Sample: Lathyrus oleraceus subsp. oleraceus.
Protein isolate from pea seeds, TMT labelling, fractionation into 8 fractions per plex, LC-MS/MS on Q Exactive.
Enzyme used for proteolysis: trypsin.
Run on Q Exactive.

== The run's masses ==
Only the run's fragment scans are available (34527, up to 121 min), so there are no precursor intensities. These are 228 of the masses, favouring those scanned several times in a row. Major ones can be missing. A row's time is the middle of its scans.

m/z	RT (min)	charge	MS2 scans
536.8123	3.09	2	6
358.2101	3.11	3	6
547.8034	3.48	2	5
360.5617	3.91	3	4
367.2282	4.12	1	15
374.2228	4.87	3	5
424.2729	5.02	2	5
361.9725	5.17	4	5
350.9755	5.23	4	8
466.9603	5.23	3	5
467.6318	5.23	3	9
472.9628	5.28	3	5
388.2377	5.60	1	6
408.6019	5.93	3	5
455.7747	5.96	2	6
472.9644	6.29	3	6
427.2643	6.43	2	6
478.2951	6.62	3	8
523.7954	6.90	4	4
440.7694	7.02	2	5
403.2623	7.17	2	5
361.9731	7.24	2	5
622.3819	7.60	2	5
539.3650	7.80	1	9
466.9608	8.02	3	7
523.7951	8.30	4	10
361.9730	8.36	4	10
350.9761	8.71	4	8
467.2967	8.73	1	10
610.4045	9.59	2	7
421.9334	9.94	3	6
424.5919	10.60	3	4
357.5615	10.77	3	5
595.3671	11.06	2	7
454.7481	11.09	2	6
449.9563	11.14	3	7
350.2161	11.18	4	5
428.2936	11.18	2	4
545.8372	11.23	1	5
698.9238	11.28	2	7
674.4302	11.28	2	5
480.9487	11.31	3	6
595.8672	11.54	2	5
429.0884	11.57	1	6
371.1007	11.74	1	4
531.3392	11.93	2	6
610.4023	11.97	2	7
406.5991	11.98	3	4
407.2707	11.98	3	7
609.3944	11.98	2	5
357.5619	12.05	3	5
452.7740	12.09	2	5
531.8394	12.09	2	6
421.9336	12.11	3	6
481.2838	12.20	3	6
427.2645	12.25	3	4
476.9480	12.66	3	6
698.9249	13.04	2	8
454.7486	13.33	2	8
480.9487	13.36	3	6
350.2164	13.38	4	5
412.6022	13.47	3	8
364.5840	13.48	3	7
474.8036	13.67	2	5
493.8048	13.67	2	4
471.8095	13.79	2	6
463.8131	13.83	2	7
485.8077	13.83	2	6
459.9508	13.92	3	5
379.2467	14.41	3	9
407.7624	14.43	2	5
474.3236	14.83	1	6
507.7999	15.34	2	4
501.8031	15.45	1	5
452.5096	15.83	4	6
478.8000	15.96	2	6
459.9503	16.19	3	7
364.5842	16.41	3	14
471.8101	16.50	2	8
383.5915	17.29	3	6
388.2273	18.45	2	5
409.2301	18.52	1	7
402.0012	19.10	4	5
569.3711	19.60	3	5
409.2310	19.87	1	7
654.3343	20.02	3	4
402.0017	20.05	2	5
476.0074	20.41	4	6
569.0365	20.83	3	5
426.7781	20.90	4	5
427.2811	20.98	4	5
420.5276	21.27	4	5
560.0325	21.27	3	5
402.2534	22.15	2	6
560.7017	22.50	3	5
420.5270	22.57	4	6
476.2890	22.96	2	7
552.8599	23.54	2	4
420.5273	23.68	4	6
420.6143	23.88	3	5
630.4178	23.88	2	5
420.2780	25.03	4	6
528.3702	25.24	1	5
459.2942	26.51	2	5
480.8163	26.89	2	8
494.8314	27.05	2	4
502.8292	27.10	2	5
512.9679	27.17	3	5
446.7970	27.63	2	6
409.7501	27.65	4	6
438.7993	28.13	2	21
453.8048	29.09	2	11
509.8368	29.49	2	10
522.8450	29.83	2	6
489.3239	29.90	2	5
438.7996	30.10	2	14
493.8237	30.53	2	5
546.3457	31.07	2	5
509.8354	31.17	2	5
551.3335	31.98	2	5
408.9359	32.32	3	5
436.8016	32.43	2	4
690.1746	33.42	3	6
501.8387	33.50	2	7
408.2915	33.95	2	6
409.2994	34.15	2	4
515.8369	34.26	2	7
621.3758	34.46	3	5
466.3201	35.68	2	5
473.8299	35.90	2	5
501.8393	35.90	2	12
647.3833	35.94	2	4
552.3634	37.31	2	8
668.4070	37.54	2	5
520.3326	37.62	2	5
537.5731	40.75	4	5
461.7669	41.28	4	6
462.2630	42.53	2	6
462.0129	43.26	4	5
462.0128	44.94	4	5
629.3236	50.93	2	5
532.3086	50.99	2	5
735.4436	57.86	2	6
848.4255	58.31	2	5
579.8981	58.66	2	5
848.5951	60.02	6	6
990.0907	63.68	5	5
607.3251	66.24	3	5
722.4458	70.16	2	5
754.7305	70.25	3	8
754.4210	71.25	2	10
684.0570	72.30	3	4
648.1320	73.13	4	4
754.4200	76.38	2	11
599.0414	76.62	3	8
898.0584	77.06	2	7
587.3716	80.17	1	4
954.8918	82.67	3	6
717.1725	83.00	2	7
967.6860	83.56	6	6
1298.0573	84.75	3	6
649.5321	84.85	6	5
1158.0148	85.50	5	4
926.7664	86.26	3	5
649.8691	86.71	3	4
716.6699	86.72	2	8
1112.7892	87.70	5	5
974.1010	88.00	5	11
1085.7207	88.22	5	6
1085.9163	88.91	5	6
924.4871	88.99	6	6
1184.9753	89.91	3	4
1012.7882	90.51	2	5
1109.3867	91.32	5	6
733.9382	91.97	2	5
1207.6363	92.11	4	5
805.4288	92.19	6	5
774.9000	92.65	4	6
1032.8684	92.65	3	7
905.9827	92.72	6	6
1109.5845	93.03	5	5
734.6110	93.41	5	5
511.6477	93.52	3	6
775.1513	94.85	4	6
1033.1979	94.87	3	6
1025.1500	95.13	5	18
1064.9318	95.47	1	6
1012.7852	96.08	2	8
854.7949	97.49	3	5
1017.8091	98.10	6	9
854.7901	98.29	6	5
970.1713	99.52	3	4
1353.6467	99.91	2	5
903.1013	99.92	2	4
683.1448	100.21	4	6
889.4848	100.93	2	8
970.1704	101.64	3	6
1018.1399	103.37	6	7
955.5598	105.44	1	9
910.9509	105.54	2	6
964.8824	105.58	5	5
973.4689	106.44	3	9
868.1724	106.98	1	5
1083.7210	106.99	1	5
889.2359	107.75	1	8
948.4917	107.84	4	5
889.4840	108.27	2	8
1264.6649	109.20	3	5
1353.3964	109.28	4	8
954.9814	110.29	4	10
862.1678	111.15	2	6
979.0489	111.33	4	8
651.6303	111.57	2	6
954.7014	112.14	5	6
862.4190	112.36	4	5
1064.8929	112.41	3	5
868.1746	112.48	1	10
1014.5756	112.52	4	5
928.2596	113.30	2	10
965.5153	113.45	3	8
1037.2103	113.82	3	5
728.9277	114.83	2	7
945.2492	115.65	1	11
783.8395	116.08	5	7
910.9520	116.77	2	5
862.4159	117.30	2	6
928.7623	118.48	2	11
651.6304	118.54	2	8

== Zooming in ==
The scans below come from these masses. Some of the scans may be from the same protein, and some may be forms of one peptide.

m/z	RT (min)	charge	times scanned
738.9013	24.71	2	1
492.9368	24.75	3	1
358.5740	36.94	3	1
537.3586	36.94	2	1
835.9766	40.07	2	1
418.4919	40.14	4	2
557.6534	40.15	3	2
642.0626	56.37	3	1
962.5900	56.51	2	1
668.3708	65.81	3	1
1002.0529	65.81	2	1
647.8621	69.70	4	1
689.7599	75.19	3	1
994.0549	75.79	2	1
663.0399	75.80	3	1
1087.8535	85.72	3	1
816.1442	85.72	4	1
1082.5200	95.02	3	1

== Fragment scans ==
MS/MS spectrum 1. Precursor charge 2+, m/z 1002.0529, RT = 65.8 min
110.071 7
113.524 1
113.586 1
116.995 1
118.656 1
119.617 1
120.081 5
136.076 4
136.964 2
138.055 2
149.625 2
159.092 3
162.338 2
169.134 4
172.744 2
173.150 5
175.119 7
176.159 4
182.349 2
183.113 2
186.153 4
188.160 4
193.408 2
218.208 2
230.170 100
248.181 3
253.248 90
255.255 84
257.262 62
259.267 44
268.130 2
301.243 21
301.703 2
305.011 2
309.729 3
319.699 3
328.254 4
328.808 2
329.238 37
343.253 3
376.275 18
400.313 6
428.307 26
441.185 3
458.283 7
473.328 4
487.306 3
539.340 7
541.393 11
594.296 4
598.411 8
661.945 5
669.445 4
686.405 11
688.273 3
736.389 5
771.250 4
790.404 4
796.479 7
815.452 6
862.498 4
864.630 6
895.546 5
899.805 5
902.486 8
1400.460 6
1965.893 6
Fragment matches:
- 120.08: imm(F)
- 136.08: imm(Y)
- 230.17: intact tag
- 301.24: a1
- 329.24: b1
- 376.28: y1
- 400.31: a2
- 428.31: b2
- 539.34: y2
- 541.39: b3
- 598.41: b4
- 686.41: y3
- 796.48: b6-CH4SO
- 815.45: y4
- 895.55: b7-CH4SO
- 902.49: y5
First choice: [TMT6plex]-VVIGM[Oxidation]DVAASEFYK[TMT6plex], probability 99%
Protein: phosphopyruvate hydratase (KIW84_031434, A0A9D4XT24)

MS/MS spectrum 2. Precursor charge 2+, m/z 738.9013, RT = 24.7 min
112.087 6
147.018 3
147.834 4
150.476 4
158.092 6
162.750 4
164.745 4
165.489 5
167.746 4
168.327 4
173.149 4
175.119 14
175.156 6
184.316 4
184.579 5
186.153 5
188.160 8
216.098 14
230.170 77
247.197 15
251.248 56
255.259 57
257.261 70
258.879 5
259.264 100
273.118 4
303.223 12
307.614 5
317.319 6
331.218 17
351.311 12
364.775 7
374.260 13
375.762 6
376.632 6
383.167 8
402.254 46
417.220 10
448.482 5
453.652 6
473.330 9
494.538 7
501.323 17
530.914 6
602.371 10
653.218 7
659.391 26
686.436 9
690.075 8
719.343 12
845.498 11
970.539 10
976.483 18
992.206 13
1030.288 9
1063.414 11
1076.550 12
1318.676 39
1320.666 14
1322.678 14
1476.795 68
Fragment matches:
- 112.09: imm(R-NH3)
- 158.09: y1-NH3
- 175.12: y1
- 230.17: intact tag
- 273.12: int QSG
- 303.22: a1
- 331.22: b1
- 374.26: a2
- 402.25: b2
- 417.22: y4
- 473.33: a3
- 501.32: b3
- 602.37: b4
- 659.39: b5
- 719.34: y7
- 845.50: b7
- 976.48: y10
- 1476.80: precursor
First choice: [TMT6plex]-TAVTGVSQSGQGR, probability 99%
Protein: Late embryogenesis abundant protein ECP63-like domain-containing protein (KIW84_031478, A0A9D4XRX4)

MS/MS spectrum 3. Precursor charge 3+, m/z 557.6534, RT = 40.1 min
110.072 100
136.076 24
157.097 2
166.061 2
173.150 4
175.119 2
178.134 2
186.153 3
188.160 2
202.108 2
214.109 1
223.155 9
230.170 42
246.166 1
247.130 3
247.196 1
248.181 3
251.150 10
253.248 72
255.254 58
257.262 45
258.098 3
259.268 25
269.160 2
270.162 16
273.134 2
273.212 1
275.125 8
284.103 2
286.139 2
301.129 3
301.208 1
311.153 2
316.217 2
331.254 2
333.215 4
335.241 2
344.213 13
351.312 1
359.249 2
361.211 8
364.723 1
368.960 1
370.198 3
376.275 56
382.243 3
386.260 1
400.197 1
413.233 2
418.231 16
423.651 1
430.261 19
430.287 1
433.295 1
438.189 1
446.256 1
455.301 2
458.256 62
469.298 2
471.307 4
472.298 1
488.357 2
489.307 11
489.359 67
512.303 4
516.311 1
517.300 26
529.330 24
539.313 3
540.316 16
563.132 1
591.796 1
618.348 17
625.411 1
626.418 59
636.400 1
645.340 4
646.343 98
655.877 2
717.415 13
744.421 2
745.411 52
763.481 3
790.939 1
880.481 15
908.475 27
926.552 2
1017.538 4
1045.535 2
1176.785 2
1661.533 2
Fragment matches:
- 110.07: imm(H)
- 136.08: imm(Y)
- 157.10: int GV
- 223.16: int HL-CO
- 230.17: intact tag
- 247.13: int HH-CO
- 251.15: int HL
- 273.13: int YH-CO
- 275.13: int HH
- 286.14: int GVE
- 301.13: int YH
- 333.22: a1
- 359.25: y1-NH3
- 361.21: b1
- 376.28: y1
- 382.24: y4++
- 400.20: int VYH
- 418.23: b2
- 438.19: int YHH
- 489.31: a3
- 489.36: y2
- 517.30: b3
- 591.80: b8++
- 618.35: a4
- 626.42: y3
- 646.34: b4
- 655.88: y9++
- 717.42: a5
- 745.41: b5
- 763.48: y4
- 880.48: a6
- 908.48: b6
- 1017.54: a7
- 1045.54: b7
First choice: [TMT6plex]-MGVEVYHHLK[TMT6plex], probability 99%
Protein: phosphopyruvate hydratase (KIW84_031434, A0A9D4XT24)

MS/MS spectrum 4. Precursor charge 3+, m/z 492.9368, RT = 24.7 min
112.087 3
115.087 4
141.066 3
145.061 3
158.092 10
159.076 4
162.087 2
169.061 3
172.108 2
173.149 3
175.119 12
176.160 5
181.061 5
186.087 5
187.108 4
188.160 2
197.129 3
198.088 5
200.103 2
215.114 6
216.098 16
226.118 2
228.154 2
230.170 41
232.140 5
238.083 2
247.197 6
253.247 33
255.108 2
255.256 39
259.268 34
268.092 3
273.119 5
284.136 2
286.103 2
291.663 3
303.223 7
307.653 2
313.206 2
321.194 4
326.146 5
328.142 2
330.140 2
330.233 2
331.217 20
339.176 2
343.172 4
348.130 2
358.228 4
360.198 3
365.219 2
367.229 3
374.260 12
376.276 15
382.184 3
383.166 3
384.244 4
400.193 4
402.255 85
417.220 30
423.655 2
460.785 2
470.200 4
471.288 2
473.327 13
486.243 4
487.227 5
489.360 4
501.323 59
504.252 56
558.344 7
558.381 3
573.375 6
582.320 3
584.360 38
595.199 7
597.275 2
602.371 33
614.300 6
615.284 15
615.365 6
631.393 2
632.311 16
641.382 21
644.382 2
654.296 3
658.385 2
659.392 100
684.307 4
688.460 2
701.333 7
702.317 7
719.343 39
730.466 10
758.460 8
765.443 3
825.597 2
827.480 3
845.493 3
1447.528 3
The same neutral mass as scan 2, in a different charge state and at about the same time. The peaks in common include that scan's b2, b3, b4, b5, b7, y1, y4 and y7.
Fragment matches:
- 112.09: imm(R-NH3)
- 141.07: int TG-H2O
- 145.06: int SG
- 158.09: y1-NH3
- 159.08: int TG
- 175.12: y1
- 186.09: int GQ
- 187.11: int VS
- 198.09: int SQ-H2O
- 215.11: y2-NH3
- 216.10: int SQ
- 230.17: intact tag
- 232.14: y2
- 255.11: int QSG-H2O
- 273.12: int QSG
- 303.22: a1
- 307.65: y6-H2O++
- 330.14: int SGQG
- 331.22: b1
- 343.17: y3-NH3
- 360.20: y3
- 374.26: a2
- 384.24: b2-H2O
- 400.19: y4-NH3
- 402.26: b2
- 417.22: y4
- 473.33: a3
- 486.24: y5-H2O
- 487.23: y5-NH3
- 501.32: b3
- 504.25: y5
- 584.36: b4-H2O
- 602.37: b4
- 614.30: y6-H2O
- 615.28: y6-NH3
- 631.39: a5
- 632.31: y6
- 641.38: b5-H2O
- 659.39: b5
- 701.33: y7-H2O
- 702.32: y7-NH3
- 719.34: y7
- 730.47: a6
- 758.46: b6
- 827.48: b7-H2O
- 845.49: b7
First choice: [TMT6plex]-TAVTGVSQSGQGR, probability 99%
Protein: Late embryogenesis abundant protein ECP63-like domain-containing protein (KIW84_031478, A0A9D4XRX4)

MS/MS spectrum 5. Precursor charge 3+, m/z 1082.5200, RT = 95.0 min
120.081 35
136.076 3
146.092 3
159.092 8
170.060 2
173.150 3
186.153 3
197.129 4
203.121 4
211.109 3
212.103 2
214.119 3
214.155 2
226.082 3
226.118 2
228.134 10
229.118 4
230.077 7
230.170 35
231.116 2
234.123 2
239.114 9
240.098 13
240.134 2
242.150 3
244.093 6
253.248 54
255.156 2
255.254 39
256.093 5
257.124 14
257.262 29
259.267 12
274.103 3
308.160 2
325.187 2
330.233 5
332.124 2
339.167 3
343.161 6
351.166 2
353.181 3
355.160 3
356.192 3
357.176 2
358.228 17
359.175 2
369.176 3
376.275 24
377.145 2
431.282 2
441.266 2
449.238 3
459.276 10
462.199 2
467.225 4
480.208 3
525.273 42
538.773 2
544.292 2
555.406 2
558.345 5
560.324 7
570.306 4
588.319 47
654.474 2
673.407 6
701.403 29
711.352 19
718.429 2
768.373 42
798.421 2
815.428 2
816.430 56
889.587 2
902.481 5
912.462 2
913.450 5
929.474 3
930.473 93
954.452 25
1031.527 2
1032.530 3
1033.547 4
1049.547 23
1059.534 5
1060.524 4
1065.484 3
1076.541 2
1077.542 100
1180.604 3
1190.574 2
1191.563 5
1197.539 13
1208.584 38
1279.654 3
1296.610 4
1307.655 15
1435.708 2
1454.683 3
Fragment matches:
- 120.08: imm(F)
- 159.09: imm(W)
- 203.12: int MV-CO
- 214.12: int VN
- 214.16: int QL-CO
- 226.08: int NE-H2O
- 228.13: int VQ
- 229.12: int ID
- 230.08: int DN
- 230.17: intact tag
- 231.12: int MV
- 242.15: int QL
- 244.09: int NE
- 256.09: int DGT-H2O
- 257.12: int QQ
- 274.10: int DGT
- 330.23: a1
- 343.16: int IDN
- 356.19: int VQQ
- 357.18: int QLD
- 358.23: b1
- 359.18: int MVQ
- 376.28: y1
- 377.15: int DNF
- 431.28: a2
- 441.27: b2-H2O
- 459.28: b2
- 525.27: y2
- 560.32: a3
- 570.31: b3-H2O
- 588.32: b3
- 673.41: a4
- 701.40: b4
- 711.35: y3
- 768.37: y4
- 798.42: b5-H2O
- 816.43: b5
- 902.48: a6
- 912.46: b6-H2O
- 913.45: b6-NH3
- 930.47: b6
- 954.45: y5
- 1049.55: a7
- 1059.53: b7-H2O
- 1060.52: b7-NH3
- 1065.48: y6-H2O
- 1077.54: b7
- 1190.57: b8-H2O
- 1191.56: b8-NH3
- 1197.54: y7
- 1208.58: b8
- 1279.65: a9
- 1296.61: y8
- 1307.66: b9
- 1435.71: b10
- 1454.68: y10
First choice: [+229.1629]-QTEIDNFMVQQLDGTVNEWGWC[+45.9877]K[+229.1629], probability 90%
Protein: phosphopyruvate hydratase (KIW84_031434, A0A9D4XT24)

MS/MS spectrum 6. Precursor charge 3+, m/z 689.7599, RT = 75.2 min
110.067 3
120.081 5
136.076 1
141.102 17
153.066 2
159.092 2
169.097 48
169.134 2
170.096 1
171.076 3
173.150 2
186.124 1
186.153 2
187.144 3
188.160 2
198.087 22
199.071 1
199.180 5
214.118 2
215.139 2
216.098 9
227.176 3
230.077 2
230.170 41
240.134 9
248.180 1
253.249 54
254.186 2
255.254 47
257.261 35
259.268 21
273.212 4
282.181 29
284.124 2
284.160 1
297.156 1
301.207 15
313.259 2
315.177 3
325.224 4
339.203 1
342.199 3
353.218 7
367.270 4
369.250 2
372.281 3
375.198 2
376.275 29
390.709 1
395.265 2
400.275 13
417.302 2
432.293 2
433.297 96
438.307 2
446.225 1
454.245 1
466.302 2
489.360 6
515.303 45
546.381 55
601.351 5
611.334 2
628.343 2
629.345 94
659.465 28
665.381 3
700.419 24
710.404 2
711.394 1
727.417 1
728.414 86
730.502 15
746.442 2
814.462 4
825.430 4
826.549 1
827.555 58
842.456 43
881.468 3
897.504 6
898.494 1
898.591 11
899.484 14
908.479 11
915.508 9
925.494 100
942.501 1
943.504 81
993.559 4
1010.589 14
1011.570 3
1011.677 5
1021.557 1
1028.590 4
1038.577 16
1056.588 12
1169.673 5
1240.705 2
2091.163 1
Fragment matches:
- 141.10: int AP-CO
- 169.10: int AP
- 186.12: int NV-CO
- 187.14: int TI-CO
- 198.09: int NT-H2O
- 199.18: int II-CO
- 214.12: int NV
- 215.14: int TI
- 216.10: int NT
- 227.18: int II
- 230.08: int DN
- 230.17: intact tag
- 240.13: int APA
- 273.21: a1
- 282.18: int IAP
- 301.21: b1
- 353.22: int IAPA
- 372.28: a2
- 376.28: y1
- 395.27: int IIAP
- 400.28: b2
- 433.30: y2
- 515.30: b3
- 546.38: y3
- 601.35: a4
- 611.33: b4-H2O
- 629.35: b4
- 659.47: y4
- 700.42: a5
- 710.40: b5-H2O
- 711.39: b5-NH3
- 728.41: b5
- 730.50: y5
- 814.46: a6
- 825.43: b6-NH3
- 827.56: y6
- 842.46: b6
- 898.59: y7
- 915.51: a7
- 925.49: b7-H2O
- 943.50: b7
- 1011.68: y8
- 1028.59: a8
- 1038.58: b8-H2O
- 1056.59: b8
- 1169.67: b9
- 1240.71: b10
First choice: [TMT6plex]-AVDNVNTIIAPALIGK[TMT6plex], probability 99%
Protein: phosphopyruvate hydratase (KIW84_031434, A0A9D4XT24)

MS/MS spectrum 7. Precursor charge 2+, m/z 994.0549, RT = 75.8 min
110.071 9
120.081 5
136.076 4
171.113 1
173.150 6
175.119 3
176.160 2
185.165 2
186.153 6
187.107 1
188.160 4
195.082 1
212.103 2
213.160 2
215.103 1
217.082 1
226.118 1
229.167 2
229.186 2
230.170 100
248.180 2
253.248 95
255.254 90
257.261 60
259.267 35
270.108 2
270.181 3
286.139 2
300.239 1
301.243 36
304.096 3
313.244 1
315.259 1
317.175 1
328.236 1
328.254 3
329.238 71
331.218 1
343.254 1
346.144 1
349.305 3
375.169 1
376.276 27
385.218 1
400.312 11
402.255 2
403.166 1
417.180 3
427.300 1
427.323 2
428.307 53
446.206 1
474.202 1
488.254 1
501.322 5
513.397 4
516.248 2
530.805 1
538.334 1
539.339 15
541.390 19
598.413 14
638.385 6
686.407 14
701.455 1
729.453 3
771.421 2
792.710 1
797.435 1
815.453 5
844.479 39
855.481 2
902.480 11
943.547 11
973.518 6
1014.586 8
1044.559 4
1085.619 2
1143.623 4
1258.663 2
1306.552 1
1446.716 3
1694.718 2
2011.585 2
Relative to scan 1, the neutral mass is about 16.00 Da lighter. The peaks in common include that scan's b2, b3, b4, y1, y2, y3, y4 and y5.
Fragment matches:
- 120.08: imm(F)
- 136.08: imm(Y)
- 171.11: int IG
- 185.17: int VI-CO
- 187.11: int DV-CO
- 213.16: int VI
- 215.10: int DV
- 217.08: int SE
- 230.17: intact tag
- 270.18: int VIG
- 286.14: int DVA
- 301.24: a1
- 304.10: int GMD
- 329.24: b1
- 346.14: int MDV
- 376.28: y1
- 400.31: a2
- 403.17: int GMDV
- 417.18: int IGMD
- 428.31: b2
- 513.40: a3
- 539.34: y2
- 541.39: b3
- 598.41: b4
- 686.41: y3
- 701.46: a5
- 729.45: b5
- 797.44: y4-H2O
- 815.45: y4
- 844.48: b6
- 902.48: y5
- 943.55: b7
- 973.52: y6
- 1014.59: b8
- 1044.56: y7
- 1085.62: b9
- 1143.62: y8
- 1446.72: y11
First choice: [TMT6plex]-VVIGMDVAASEFYK[TMT6plex], probability 99%
Protein: phosphopyruvate hydratase (KIW84_031434, A0A9D4XT24)

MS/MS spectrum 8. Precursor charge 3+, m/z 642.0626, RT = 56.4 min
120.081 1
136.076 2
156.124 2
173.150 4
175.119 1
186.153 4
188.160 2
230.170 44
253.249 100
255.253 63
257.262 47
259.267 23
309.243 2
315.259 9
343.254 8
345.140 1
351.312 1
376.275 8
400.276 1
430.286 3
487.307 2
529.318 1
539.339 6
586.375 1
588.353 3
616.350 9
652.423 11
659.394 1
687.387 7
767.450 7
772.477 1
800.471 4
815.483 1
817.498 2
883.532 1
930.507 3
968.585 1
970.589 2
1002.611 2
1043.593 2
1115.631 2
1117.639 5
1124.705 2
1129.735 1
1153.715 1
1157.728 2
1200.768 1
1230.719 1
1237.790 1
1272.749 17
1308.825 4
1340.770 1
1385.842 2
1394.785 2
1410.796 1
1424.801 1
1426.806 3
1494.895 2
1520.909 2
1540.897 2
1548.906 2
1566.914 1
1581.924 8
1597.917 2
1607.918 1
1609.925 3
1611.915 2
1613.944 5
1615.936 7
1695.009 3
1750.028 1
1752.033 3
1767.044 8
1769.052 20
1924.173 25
Fragment matches:
- 136.08: imm(Y)
- 230.17: intact tag
- 315.26: a1
- 343.25: b1
- 345.14: int SGEA
- 376.28: y1
- 430.29: b2
- 487.31: b3
- 539.34: y2
- 586.38: int LK[TMT6plex]D
- 588.35: a4
- 616.35: b4
- 652.42: y3
- 659.39: a5
- 687.39: b5
- 767.45: y4
- 772.48: a6
- 800.47: b6
- 1124.71: y5
- 1129.74: a7
- 1157.73: b7
- 1237.79: y6
- 1272.75: b8
- 1308.83: y7
- 1385.84: b9
- 1494.90: y9
- 1520.91: a10
- 1548.91: b10
- 1581.92: y10
- 1924.17: precursor
First choice: [TMT6plex]-ISGEALK[TMT6plex]DLYK[TMT6plex], probability 99%
Protein: phosphopyruvate hydratase (KIW84_031434, A0A9D4XT24)

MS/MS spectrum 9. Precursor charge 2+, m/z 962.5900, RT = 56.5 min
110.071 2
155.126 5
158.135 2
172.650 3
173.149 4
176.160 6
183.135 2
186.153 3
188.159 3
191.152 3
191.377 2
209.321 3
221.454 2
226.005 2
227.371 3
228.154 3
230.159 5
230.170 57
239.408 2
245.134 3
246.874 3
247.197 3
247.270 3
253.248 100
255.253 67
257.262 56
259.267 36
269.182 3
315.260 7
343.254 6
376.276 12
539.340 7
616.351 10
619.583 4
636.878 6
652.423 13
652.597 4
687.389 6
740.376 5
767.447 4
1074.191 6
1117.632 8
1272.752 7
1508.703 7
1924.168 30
Same neutral mass as scan 8, in a different charge state and at about the same time. Recurring here: that scan's b1, b4, b5, b8, y1, y2, y3 and y4.
Fragment matches:
- 230.17: intact tag
- 315.26: a1
- 343.25: b1
- 376.28: y1
- 539.34: y2
- 616.35: b4
- 636.88: b8++
- 652.42: y3
- 687.39: b5
- 767.45: y4
- 1272.75: b8
- 1924.17: precursor
First choice: [TMT6plex]-ISGEALK[TMT6plex]DLYK[TMT6plex], probability 90%
Protein: phosphopyruvate hydratase (KIW84_031434, A0A9D4XT24)

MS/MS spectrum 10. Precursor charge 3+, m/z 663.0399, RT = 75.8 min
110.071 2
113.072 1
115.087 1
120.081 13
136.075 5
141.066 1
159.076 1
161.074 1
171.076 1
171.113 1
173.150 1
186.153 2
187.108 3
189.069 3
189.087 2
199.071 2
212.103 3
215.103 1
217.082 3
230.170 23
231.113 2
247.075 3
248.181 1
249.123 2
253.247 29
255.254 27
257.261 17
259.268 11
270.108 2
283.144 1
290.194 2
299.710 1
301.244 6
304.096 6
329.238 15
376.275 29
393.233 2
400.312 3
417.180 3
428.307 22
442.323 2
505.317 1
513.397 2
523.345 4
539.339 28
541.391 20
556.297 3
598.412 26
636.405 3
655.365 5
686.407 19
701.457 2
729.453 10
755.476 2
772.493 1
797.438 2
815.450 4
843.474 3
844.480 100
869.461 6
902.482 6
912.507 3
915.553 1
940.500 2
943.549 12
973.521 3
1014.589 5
The same neutral mass as scan 7, in a different charge state and at about the same time. Shared peaks include that scan's b7, b8, y1, y2, y3, y4, y5 and y6.
Fragment matches:
- 120.08: imm(F)
- 136.08: imm(Y)
- 141.07: int AS-H2O
- 159.08: int AS
- 161.07: int GM-CO
- 171.11: int IG
- 187.11: int DV-CO
- 189.07: int GM
- 189.09: int SE-CO
- 199.07: int SE-H2O
- 215.10: int DV
- 217.08: int SE
- 230.17: intact tag
- 247.08: int MD
- 301.24: a1
- 304.10: int GMD
- 329.24: b1
- 376.28: y1
- 400.31: a2
- 417.18: int IGMD
- 428.31: b2
- 513.40: a3
- 539.34: y2
- 541.39: b3
- 598.41: b4
- 686.41: y3
- 701.46: a5
- 729.45: b5
- 797.44: y4-H2O
- 815.45: y4
- 844.48: b6
- 902.48: y5
- 915.55: a7
- 943.55: b7
- 973.52: y6
- 1014.59: b8
First choice: [TMT6plex]-VVIGMDVAASEFYK[TMT6plex], probability 99%
Protein: phosphopyruvate hydratase (KIW84_031434, A0A9D4XT24)

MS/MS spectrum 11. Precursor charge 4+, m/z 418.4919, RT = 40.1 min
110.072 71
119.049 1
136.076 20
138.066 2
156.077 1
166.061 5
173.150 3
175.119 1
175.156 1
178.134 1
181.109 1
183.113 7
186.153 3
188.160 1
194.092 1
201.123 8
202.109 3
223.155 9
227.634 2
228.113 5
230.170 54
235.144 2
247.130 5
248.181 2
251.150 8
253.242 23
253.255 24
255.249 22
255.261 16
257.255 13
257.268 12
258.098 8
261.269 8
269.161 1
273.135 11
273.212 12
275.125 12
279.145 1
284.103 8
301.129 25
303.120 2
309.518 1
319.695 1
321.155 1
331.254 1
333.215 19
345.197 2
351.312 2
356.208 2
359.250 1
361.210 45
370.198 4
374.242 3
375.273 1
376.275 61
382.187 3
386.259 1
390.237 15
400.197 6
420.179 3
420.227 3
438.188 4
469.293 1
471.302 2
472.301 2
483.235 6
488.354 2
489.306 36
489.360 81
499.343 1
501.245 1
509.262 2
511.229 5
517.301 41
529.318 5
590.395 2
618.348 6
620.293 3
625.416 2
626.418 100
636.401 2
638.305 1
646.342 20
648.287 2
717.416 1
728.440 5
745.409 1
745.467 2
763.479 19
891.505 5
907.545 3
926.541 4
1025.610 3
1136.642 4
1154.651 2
Same neutral mass as scan 3, in a different charge state and at about the same time. The peaks in common include scan 3's b1, b3, b4, b5, y1, y2, y3 and y4.
Fragment matches:
- 110.07: imm(H)
- 136.08: imm(Y)
- 223.16: int HL-CO
- 230.17: intact tag
- 247.13: int HH-CO
- 251.15: int HL
- 273.14: int YH-CO
- 275.13: int HH
- 301.13: int YH
- 309.52: y5+++
- 333.22: a1
- 359.25: y1-NH3
- 361.21: b1
- 376.28: y1
- 390.24: a2
- 400.20: int VYH
- 438.19: int YHH
- 489.31: a3
- 489.36: y2
- 517.30: b3
- 618.35: a4
- 626.42: y3
- 646.34: b4
- 717.42: a5
- 745.41: b5
- 745.47: y4-H2O
- 763.48: y4
- 926.54: y5
- 1025.61: y6
- 1136.64: y7-H2O
- 1154.65: y7
First choice: [TMT6plex]-MGVEVYHHLK[TMT6plex], probability 99%
Protein: phosphopyruvate hydratase (KIW84_031434, A0A9D4XT24)

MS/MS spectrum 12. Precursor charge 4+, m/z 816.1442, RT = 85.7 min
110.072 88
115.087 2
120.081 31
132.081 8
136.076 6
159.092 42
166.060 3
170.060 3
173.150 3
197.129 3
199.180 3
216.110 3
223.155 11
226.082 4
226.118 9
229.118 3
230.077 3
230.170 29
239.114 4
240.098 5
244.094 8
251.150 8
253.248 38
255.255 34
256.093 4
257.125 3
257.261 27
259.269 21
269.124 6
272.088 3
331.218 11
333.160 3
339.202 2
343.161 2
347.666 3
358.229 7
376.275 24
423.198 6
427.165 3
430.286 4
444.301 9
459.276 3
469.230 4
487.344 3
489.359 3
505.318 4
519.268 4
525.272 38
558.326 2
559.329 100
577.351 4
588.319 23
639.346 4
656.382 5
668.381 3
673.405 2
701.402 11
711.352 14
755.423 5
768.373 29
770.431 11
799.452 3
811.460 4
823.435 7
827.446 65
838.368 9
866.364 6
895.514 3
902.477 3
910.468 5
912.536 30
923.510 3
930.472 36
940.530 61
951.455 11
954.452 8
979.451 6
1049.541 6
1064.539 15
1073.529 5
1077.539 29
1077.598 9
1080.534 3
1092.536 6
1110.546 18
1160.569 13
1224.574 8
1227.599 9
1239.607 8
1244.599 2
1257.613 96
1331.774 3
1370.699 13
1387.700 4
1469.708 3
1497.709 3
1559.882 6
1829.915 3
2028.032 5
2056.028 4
Relative to scan 5, the neutral mass is about 16.01 Da heavier. The peaks in common include that scan's b4, b6, b7, y1, y2, y3, y4 and y5. Shifted by that mass: that scan's b8 to 1224.57.
Fragment matches:
- 120.08: imm(F)
- 159.09: imm(W)
- 230.17: intact tag
- 343.16: int IDN
- 347.67: y3-NH3++
- 358.23: b1
- 376.28: y1
- 459.28: b2
- 525.27: y2
- 588.32: b3
- 673.41: a4
- 701.40: b4
- 711.35: y3
- 768.37: y4
- 902.48: a6
- 930.47: b6
- 954.45: y5
- 1049.54: a7
- 1077.54: b7
- 1160.57: b8-CH4SO
- 1224.57: b8
- 1387.70: b10-CH4SO
First choice: [+229.1629]-QTEIDNFM[+15.9949]VQQLDGTVNEWGWC[+45.9877]K[+229.1629], probability 90%
Protein: phosphopyruvate hydratase (KIW84_031434, A0A9D4XT24)

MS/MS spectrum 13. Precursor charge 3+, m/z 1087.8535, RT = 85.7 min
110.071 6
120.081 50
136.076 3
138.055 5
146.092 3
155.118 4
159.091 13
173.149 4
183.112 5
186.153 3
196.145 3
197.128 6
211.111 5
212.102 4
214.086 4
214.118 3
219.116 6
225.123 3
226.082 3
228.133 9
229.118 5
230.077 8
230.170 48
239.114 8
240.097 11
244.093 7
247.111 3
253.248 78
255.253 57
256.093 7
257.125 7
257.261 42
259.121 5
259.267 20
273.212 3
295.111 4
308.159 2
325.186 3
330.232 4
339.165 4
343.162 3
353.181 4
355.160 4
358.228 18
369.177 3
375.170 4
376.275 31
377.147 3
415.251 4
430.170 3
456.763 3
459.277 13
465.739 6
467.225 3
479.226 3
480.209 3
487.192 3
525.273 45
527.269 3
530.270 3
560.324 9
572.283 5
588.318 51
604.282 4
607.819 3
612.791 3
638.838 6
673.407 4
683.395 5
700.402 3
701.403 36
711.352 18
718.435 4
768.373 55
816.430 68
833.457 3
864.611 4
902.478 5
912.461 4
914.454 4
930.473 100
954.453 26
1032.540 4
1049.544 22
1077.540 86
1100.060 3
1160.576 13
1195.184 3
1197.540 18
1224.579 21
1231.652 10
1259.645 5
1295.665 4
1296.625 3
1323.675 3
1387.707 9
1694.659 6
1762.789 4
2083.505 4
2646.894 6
Same neutral mass as scan 12, in a different charge state and at about the same time. Shared peaks include that scan's b6, b7, b8, y1, y2, y3, y4 and y5.
Fragment matches:
- 120.08: imm(F)
- 159.09: imm(W)
- 214.12: int VN
- 219.12: int M[+15.9949]V-CO
- 226.08: int NE-H2O
- 228.13: int VQ
- 229.12: int ID
- 230.08: int DN
- 230.17: intact tag
- 244.09: int NE
- 247.11: int M[+15.9949]V
- 257.13: int QQ
- 295.11: int FM[+15.9949]
- 330.23: a1
- 343.16: int IDN
- 358.23: b1
- 375.17: int M[+15.9949]VQ
- 376.28: y1
- 377.15: int DNF
- 430.17: int NEW
- 459.28: b2
- 487.19: int NEWG
- 525.27: y2
- 560.32: a3
- 588.32: b3
- 673.41: a4
- 683.40: b4-H2O
- 701.40: b4
- 711.35: y3
- 768.37: y4
- 816.43: b5
- 902.48: a6
- 912.46: b6-H2O
- 930.47: b6
- 954.45: y5
- 1049.54: a7
- 1077.54: b7
- 1160.58: b8-CH4SO
- 1197.54: y7
- 1224.58: b8
- 1259.65: b9-CH4SO
- 1387.71: b10-CH4SO
First choice: [+229.1629]-QTEIDNFM[+15.9949]VQQLDGTVNEWGWC[+45.9877]K[+229.1629], probability 90%
Protein: phosphopyruvate hydratase (KIW84_031434, A0A9D4XT24)

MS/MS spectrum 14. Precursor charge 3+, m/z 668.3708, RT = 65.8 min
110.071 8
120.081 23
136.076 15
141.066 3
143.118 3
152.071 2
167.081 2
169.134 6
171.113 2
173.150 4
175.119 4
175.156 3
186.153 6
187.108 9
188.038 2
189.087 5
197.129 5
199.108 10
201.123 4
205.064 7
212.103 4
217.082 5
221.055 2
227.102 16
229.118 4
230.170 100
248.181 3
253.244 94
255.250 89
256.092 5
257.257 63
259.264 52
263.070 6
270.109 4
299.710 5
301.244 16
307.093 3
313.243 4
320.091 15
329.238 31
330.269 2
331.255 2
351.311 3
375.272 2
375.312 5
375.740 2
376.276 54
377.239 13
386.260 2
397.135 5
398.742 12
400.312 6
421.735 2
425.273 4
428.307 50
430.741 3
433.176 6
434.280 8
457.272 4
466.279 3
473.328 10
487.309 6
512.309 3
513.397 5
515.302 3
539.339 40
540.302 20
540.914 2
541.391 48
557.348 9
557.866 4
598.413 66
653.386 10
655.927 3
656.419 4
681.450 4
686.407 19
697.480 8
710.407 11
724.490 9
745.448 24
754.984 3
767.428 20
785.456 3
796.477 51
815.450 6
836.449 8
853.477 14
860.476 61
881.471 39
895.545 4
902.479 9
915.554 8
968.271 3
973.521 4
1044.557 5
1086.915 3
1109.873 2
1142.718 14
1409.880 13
The same neutral mass as scan 1, in a different charge state and at about the same time. Recurring here: that scan's b2, b3, b4, y1, y2, y3, y4 and y5.
Fragment matches:
- 120.08: imm(F)
- 136.08: imm(Y)
- 230.17: intact tag
- 301.24: a1
- 320.09: int GM[Oxidation]D
- 329.24: b1
- 376.28: y1
- 400.31: a2
- 428.31: b2
- 433.18: int IGM[Oxidation]D
- 513.40: a3
- 539.34: y2
- 541.39: b3
- 598.41: b4
- 681.45: b5-CH4SO
- 686.41: y3
- 745.45: b5
- 796.48: b6-CH4SO
- 815.45: y4
- 860.48: b6
- 895.55: b7-CH4SO
- 902.48: y5
- 973.52: y6
- 1044.56: y7
First choice: [TMT6plex]-VVIGM[Oxidation]DVAASEFYK[TMT6plex], probability 99%
Protein: phosphopyruvate hydratase (KIW84_031434, A0A9D4XT24)

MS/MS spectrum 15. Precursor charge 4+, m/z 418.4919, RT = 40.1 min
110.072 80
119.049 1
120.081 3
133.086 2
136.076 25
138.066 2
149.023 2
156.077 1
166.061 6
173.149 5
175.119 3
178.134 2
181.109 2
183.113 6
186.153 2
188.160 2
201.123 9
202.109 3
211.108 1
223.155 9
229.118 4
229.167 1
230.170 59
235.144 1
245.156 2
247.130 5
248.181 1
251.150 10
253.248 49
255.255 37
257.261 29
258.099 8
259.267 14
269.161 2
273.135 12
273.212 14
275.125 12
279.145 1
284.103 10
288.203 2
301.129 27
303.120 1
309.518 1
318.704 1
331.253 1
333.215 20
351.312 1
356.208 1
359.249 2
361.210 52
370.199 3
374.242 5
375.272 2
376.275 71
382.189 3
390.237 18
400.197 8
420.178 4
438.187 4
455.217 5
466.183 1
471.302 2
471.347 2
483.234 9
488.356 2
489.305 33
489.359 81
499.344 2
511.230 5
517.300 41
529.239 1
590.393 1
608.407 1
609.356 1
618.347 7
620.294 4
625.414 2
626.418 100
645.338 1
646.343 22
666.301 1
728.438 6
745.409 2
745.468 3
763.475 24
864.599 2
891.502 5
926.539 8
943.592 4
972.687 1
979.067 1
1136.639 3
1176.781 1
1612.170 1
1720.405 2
Same precursor as scan 11 and at about the same time. Shared peaks include scan 11's b4, b5, y1, y2, y3, y4, y5 and y5+++.
Fragment matches:
- 110.07: imm(H)
- 136.08: imm(Y)
- 201.12: int VE-CO
- 211.11: int VE-H2O
- 223.16: int HL-CO
- 229.12: int VE
- 230.17: intact tag
- 247.13: int HH-CO
- 251.15: int HL
- 273.14: int YH-CO
- 275.13: int HH
- 301.13: int YH
- 309.52: y5+++
- 333.22: a1
- 359.25: y1-NH3
- 361.21: b1
- 376.28: y1
- 390.24: a2
- 400.20: int VYH
- 438.19: int YHH
- 471.35: y2-H2O
- 489.31: a3
- 489.36: y2
- 517.30: b3
- 529.24: int EVYH
- 608.41: y3-H2O
- 618.35: a4
- 626.42: y3
- 646.34: b4
- 745.41: b5
- 745.47: y4-H2O
- 763.48: y4
- 926.54: y5
- 1136.64: y7-H2O
First choice: [TMT6plex]-MGVEVYHHLK[TMT6plex], probability 99%
Protein: phosphopyruvate hydratase (KIW84_031434, A0A9D4XT24)

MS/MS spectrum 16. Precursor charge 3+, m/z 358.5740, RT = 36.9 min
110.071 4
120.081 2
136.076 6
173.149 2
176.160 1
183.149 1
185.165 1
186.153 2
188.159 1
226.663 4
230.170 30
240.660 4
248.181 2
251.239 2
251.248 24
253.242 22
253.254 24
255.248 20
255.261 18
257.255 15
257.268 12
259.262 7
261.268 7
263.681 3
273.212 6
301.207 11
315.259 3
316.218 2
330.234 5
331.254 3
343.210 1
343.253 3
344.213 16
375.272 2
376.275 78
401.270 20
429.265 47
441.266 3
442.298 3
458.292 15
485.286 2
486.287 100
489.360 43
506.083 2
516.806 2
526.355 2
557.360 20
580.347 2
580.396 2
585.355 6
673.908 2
Fragment matches:
- 230.17: intact tag
- 273.21: a1
- 301.21: b1
- 330.23: a2
- 376.28: y1
- 401.27: a3
- 429.27: b3
- 458.29: a4
- 486.29: b4
- 489.36: y2
- 557.36: a5
- 585.36: b5
First choice: [TMT6plex]-AGAGVLK[TMT6plex], probability 95%
Protein: phosphopyruvate hydratase (KIW84_031434, A0A9D4XT24)

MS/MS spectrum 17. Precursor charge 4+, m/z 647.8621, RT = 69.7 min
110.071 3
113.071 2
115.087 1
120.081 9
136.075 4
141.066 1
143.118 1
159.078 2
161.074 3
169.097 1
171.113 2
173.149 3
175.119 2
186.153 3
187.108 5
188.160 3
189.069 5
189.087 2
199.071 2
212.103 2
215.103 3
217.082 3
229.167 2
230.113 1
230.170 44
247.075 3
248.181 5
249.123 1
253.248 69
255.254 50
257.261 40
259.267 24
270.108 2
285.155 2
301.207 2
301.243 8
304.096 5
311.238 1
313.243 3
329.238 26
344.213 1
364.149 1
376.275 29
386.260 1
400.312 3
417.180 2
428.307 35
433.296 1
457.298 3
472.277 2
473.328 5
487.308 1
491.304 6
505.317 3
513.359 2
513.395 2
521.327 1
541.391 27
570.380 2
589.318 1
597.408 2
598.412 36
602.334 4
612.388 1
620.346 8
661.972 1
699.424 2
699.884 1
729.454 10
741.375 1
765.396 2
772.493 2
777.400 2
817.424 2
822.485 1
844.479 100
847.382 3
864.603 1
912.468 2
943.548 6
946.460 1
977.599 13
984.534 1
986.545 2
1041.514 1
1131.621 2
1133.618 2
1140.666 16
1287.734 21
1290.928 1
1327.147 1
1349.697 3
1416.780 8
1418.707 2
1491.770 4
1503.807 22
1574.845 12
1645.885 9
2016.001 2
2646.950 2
Compared with scan 10, this peptide measures about 601.32 Da heavier. The peaks in common include that scan's b1, b2, b3, b4, b5, b6, b7 and y1. Moved by the same mass: that scan's y2 to 1140.67 (y5 here), y3 to 1287.73 (y6 here), y4 to 1416.78 (y7 here), y5 to 1503.81 (y8 here), y6 to 1574.85 (y9 here).
Fragment matches:
- 120.08: imm(F)
- 136.08: imm(Y)
- 141.07: int AS-H2O
- 143.12: int IG-CO
- 159.08: int AS
- 161.07: int GM-CO
- 171.11: int IG
- 187.11: int DV-CO
- 189.07: int GM
- 189.09: int SE-CO
- 199.07: int SE-H2O
- 212.10: int AAS-H2O
- 215.10: int DV
- 217.08: int SE
- 230.11: int AAS
- 230.17: intact tag
- 247.08: int MD
- 301.24: a1
- 304.10: int GMD
- 329.24: b1
- 364.15: int SEF
- 376.28: y1
- 400.31: a2
- 417.18: int IGMD
- 428.31: b2
- 487.31: int K[TMT6plex]E
- 491.30: y2
- 513.40: a3
- 521.33: int YK[TMT6plex]
- 541.39: b3
- 598.41: b4
- 602.33: y3-H2O
- 620.35: y3
- 699.88: y7-H2O++
- 729.45: b5
- 765.40: int YK[TMT6plex]ED
- 844.48: b6
- 943.55: b7
- 977.60: y4
- 1140.67: y5
- 1287.73: y6
- 1416.78: y7
- 1503.81: y8
- 1574.85: y9
- 1645.89: y10
First choice: [TMT6plex]-VVIGMDVAASEFYK[TMT6plex]EDK[TMT6plex], probability 99%
Protein: phosphopyruvate hydratase (KIW84_031434, A0A9D4XT24)

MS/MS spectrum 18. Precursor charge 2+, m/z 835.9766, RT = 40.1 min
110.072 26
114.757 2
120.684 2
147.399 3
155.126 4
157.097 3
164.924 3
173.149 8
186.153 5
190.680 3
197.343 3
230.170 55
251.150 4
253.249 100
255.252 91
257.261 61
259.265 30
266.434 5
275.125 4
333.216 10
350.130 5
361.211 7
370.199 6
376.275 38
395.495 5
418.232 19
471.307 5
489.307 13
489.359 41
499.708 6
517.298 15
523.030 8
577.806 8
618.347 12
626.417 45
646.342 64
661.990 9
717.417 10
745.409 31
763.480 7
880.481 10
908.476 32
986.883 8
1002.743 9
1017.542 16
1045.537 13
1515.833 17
The same neutral mass as scan 11, at another charge and at about the same time. The peaks in common include scan 11's b1, b3, b4, b5, y1, y2, y3 and y4.
Fragment matches:
- 110.07: imm(H)
- 157.10: int GV
- 230.17: intact tag
- 251.15: int HL
- 275.13: int HH
- 333.22: a1
- 361.21: b1
- 376.28: y1
- 418.23: b2
- 489.31: a3
- 489.36: y2
- 517.30: b3
- 618.35: a4
- 626.42: y3
- 646.34: b4
- 717.42: a5
- 745.41: b5
- 763.48: y4
- 880.48: a6
- 908.48: b6
- 1017.54: a7
- 1045.54: b7
First choice: [TMT6plex]-MGVEVYHHLK[TMT6plex], probability 99%
Protein: phosphopyruvate hydratase (KIW84_031434, A0A9D4XT24)

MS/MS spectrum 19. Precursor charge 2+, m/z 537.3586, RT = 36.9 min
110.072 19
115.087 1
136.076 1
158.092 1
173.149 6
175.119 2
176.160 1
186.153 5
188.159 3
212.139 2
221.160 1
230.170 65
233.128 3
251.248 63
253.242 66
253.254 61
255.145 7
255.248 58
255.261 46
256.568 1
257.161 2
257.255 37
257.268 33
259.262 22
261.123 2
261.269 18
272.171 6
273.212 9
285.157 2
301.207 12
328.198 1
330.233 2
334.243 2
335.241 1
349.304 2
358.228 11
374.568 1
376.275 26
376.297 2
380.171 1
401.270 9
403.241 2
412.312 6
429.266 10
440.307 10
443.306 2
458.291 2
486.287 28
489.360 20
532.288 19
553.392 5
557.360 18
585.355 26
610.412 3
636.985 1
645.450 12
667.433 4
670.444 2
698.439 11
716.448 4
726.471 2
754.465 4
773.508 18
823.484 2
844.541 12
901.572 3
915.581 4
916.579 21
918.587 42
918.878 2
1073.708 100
Same neutral mass as scan 16, at another charge and at about the same time. Recurring here: that scan's b1, b3, b4, b5, y1 and y2.
Fragment matches:
- 230.17: intact tag
- 273.21: a1
- 301.21: b1
- 330.23: a2
- 358.23: b2
- 376.28: y1
- 401.27: a3
- 429.27: b3
- 458.29: a4
- 486.29: b4
- 489.36: y2
- 557.36: a5
- 585.36: b5
- 645.45: y4
- 670.44: a6
- 698.44: b6
- 773.51: y6
- 1073.71: precursor
First choice: [TMT6plex]-AGAGVLK[TMT6plex], probability 99%
Protein: phosphopyruvate hydratase (KIW84_031434, A0A9D4XT24)

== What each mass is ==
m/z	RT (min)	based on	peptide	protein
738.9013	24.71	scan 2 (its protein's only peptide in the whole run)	[TMT6plex]-TAVTGVSQSGQGR	Late embryogenesis abundant protein ECP63-like domain-containing protein (A0A9D4XRX4) (rests on one peptide)
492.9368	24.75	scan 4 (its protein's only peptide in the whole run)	[TMT6plex]-TAVTGVSQSGQGR	Late embryogenesis abundant protein ECP63-like domain-containing protein (A0A9D4XRX4) (rests on one peptide)
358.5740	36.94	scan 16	[TMT6plex]-AGAGVLK[TMT6plex]	phosphopyruvate hydratase (A0A9D4XT24)
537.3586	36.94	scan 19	[TMT6plex]-AGAGVLK[TMT6plex]	phosphopyruvate hydratase (A0A9D4XT24)
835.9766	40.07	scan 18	[TMT6plex]-MGVEVYHHLK[TMT6plex]	phosphopyruvate hydratase (A0A9D4XT24)
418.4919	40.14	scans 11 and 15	[TMT6plex]-MGVEVYHHLK[TMT6plex]	phosphopyruvate hydratase (A0A9D4XT24)
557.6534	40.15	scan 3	[TMT6plex]-MGVEVYHHLK[TMT6plex]	phosphopyruvate hydratase (A0A9D4XT24)
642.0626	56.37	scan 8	[TMT6plex]-ISGEALK[TMT6plex]DLYK[TMT6plex]	phosphopyruvate hydratase (A0A9D4XT24)
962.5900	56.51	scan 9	[TMT6plex]-ISGEALK[TMT6plex]DLYK[TMT6plex]	phosphopyruvate hydratase (A0A9D4XT24)
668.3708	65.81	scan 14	[TMT6plex]-VVIGM[Oxidation]DVAASEFYK[TMT6plex]	phosphopyruvate hydratase (A0A9D4XT24)
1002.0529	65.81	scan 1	[TMT6plex]-VVIGM[Oxidation]DVAASEFYK[TMT6plex]	phosphopyruvate hydratase (A0A9D4XT24)
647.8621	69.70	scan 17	[TMT6plex]-VVIGMDVAASEFYK[TMT6plex]EDK[TMT6plex]	phosphopyruvate hydratase (A0A9D4XT24)
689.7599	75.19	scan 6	[TMT6plex]-AVDNVNTIIAPALIGK[TMT6plex]	phosphopyruvate hydratase (A0A9D4XT24)
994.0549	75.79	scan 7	[TMT6plex]-VVIGMDVAASEFYK[TMT6plex]	phosphopyruvate hydratase (A0A9D4XT24)
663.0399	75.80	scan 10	[TMT6plex]-VVIGMDVAASEFYK[TMT6plex]	phosphopyruvate hydratase (A0A9D4XT24)
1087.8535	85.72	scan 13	[+229.1629]-QTEIDNFM[+15.9949]VQQLDGTVNEWGWC[+45.9877]K[+229.1629]	phosphopyruvate hydratase (A0A9D4XT24)
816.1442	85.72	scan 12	[+229.1629]-QTEIDNFM[+15.9949]VQQLDGTVNEWGWC[+45.9877]K[+229.1629]	phosphopyruvate hydratase (A0A9D4XT24)
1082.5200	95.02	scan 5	[+229.1629]-QTEIDNFMVQQLDGTVNEWGWC[+45.9877]K[+229.1629]	phosphopyruvate hydratase (A0A9D4XT24)

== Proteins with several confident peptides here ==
- Scans 1, 3, 5, 6, 7, 8, 9, 10, 11, 12, 13, 14, 15, 16, 17, 18 and 19: 7 peptides of phosphopyruvate hydratase (KIW84_031434, A0A9D4XT24). These scans cover residues 66-81, 86-108, 126-132, 189-198, 245-261 and 278-288 of its 444 residues.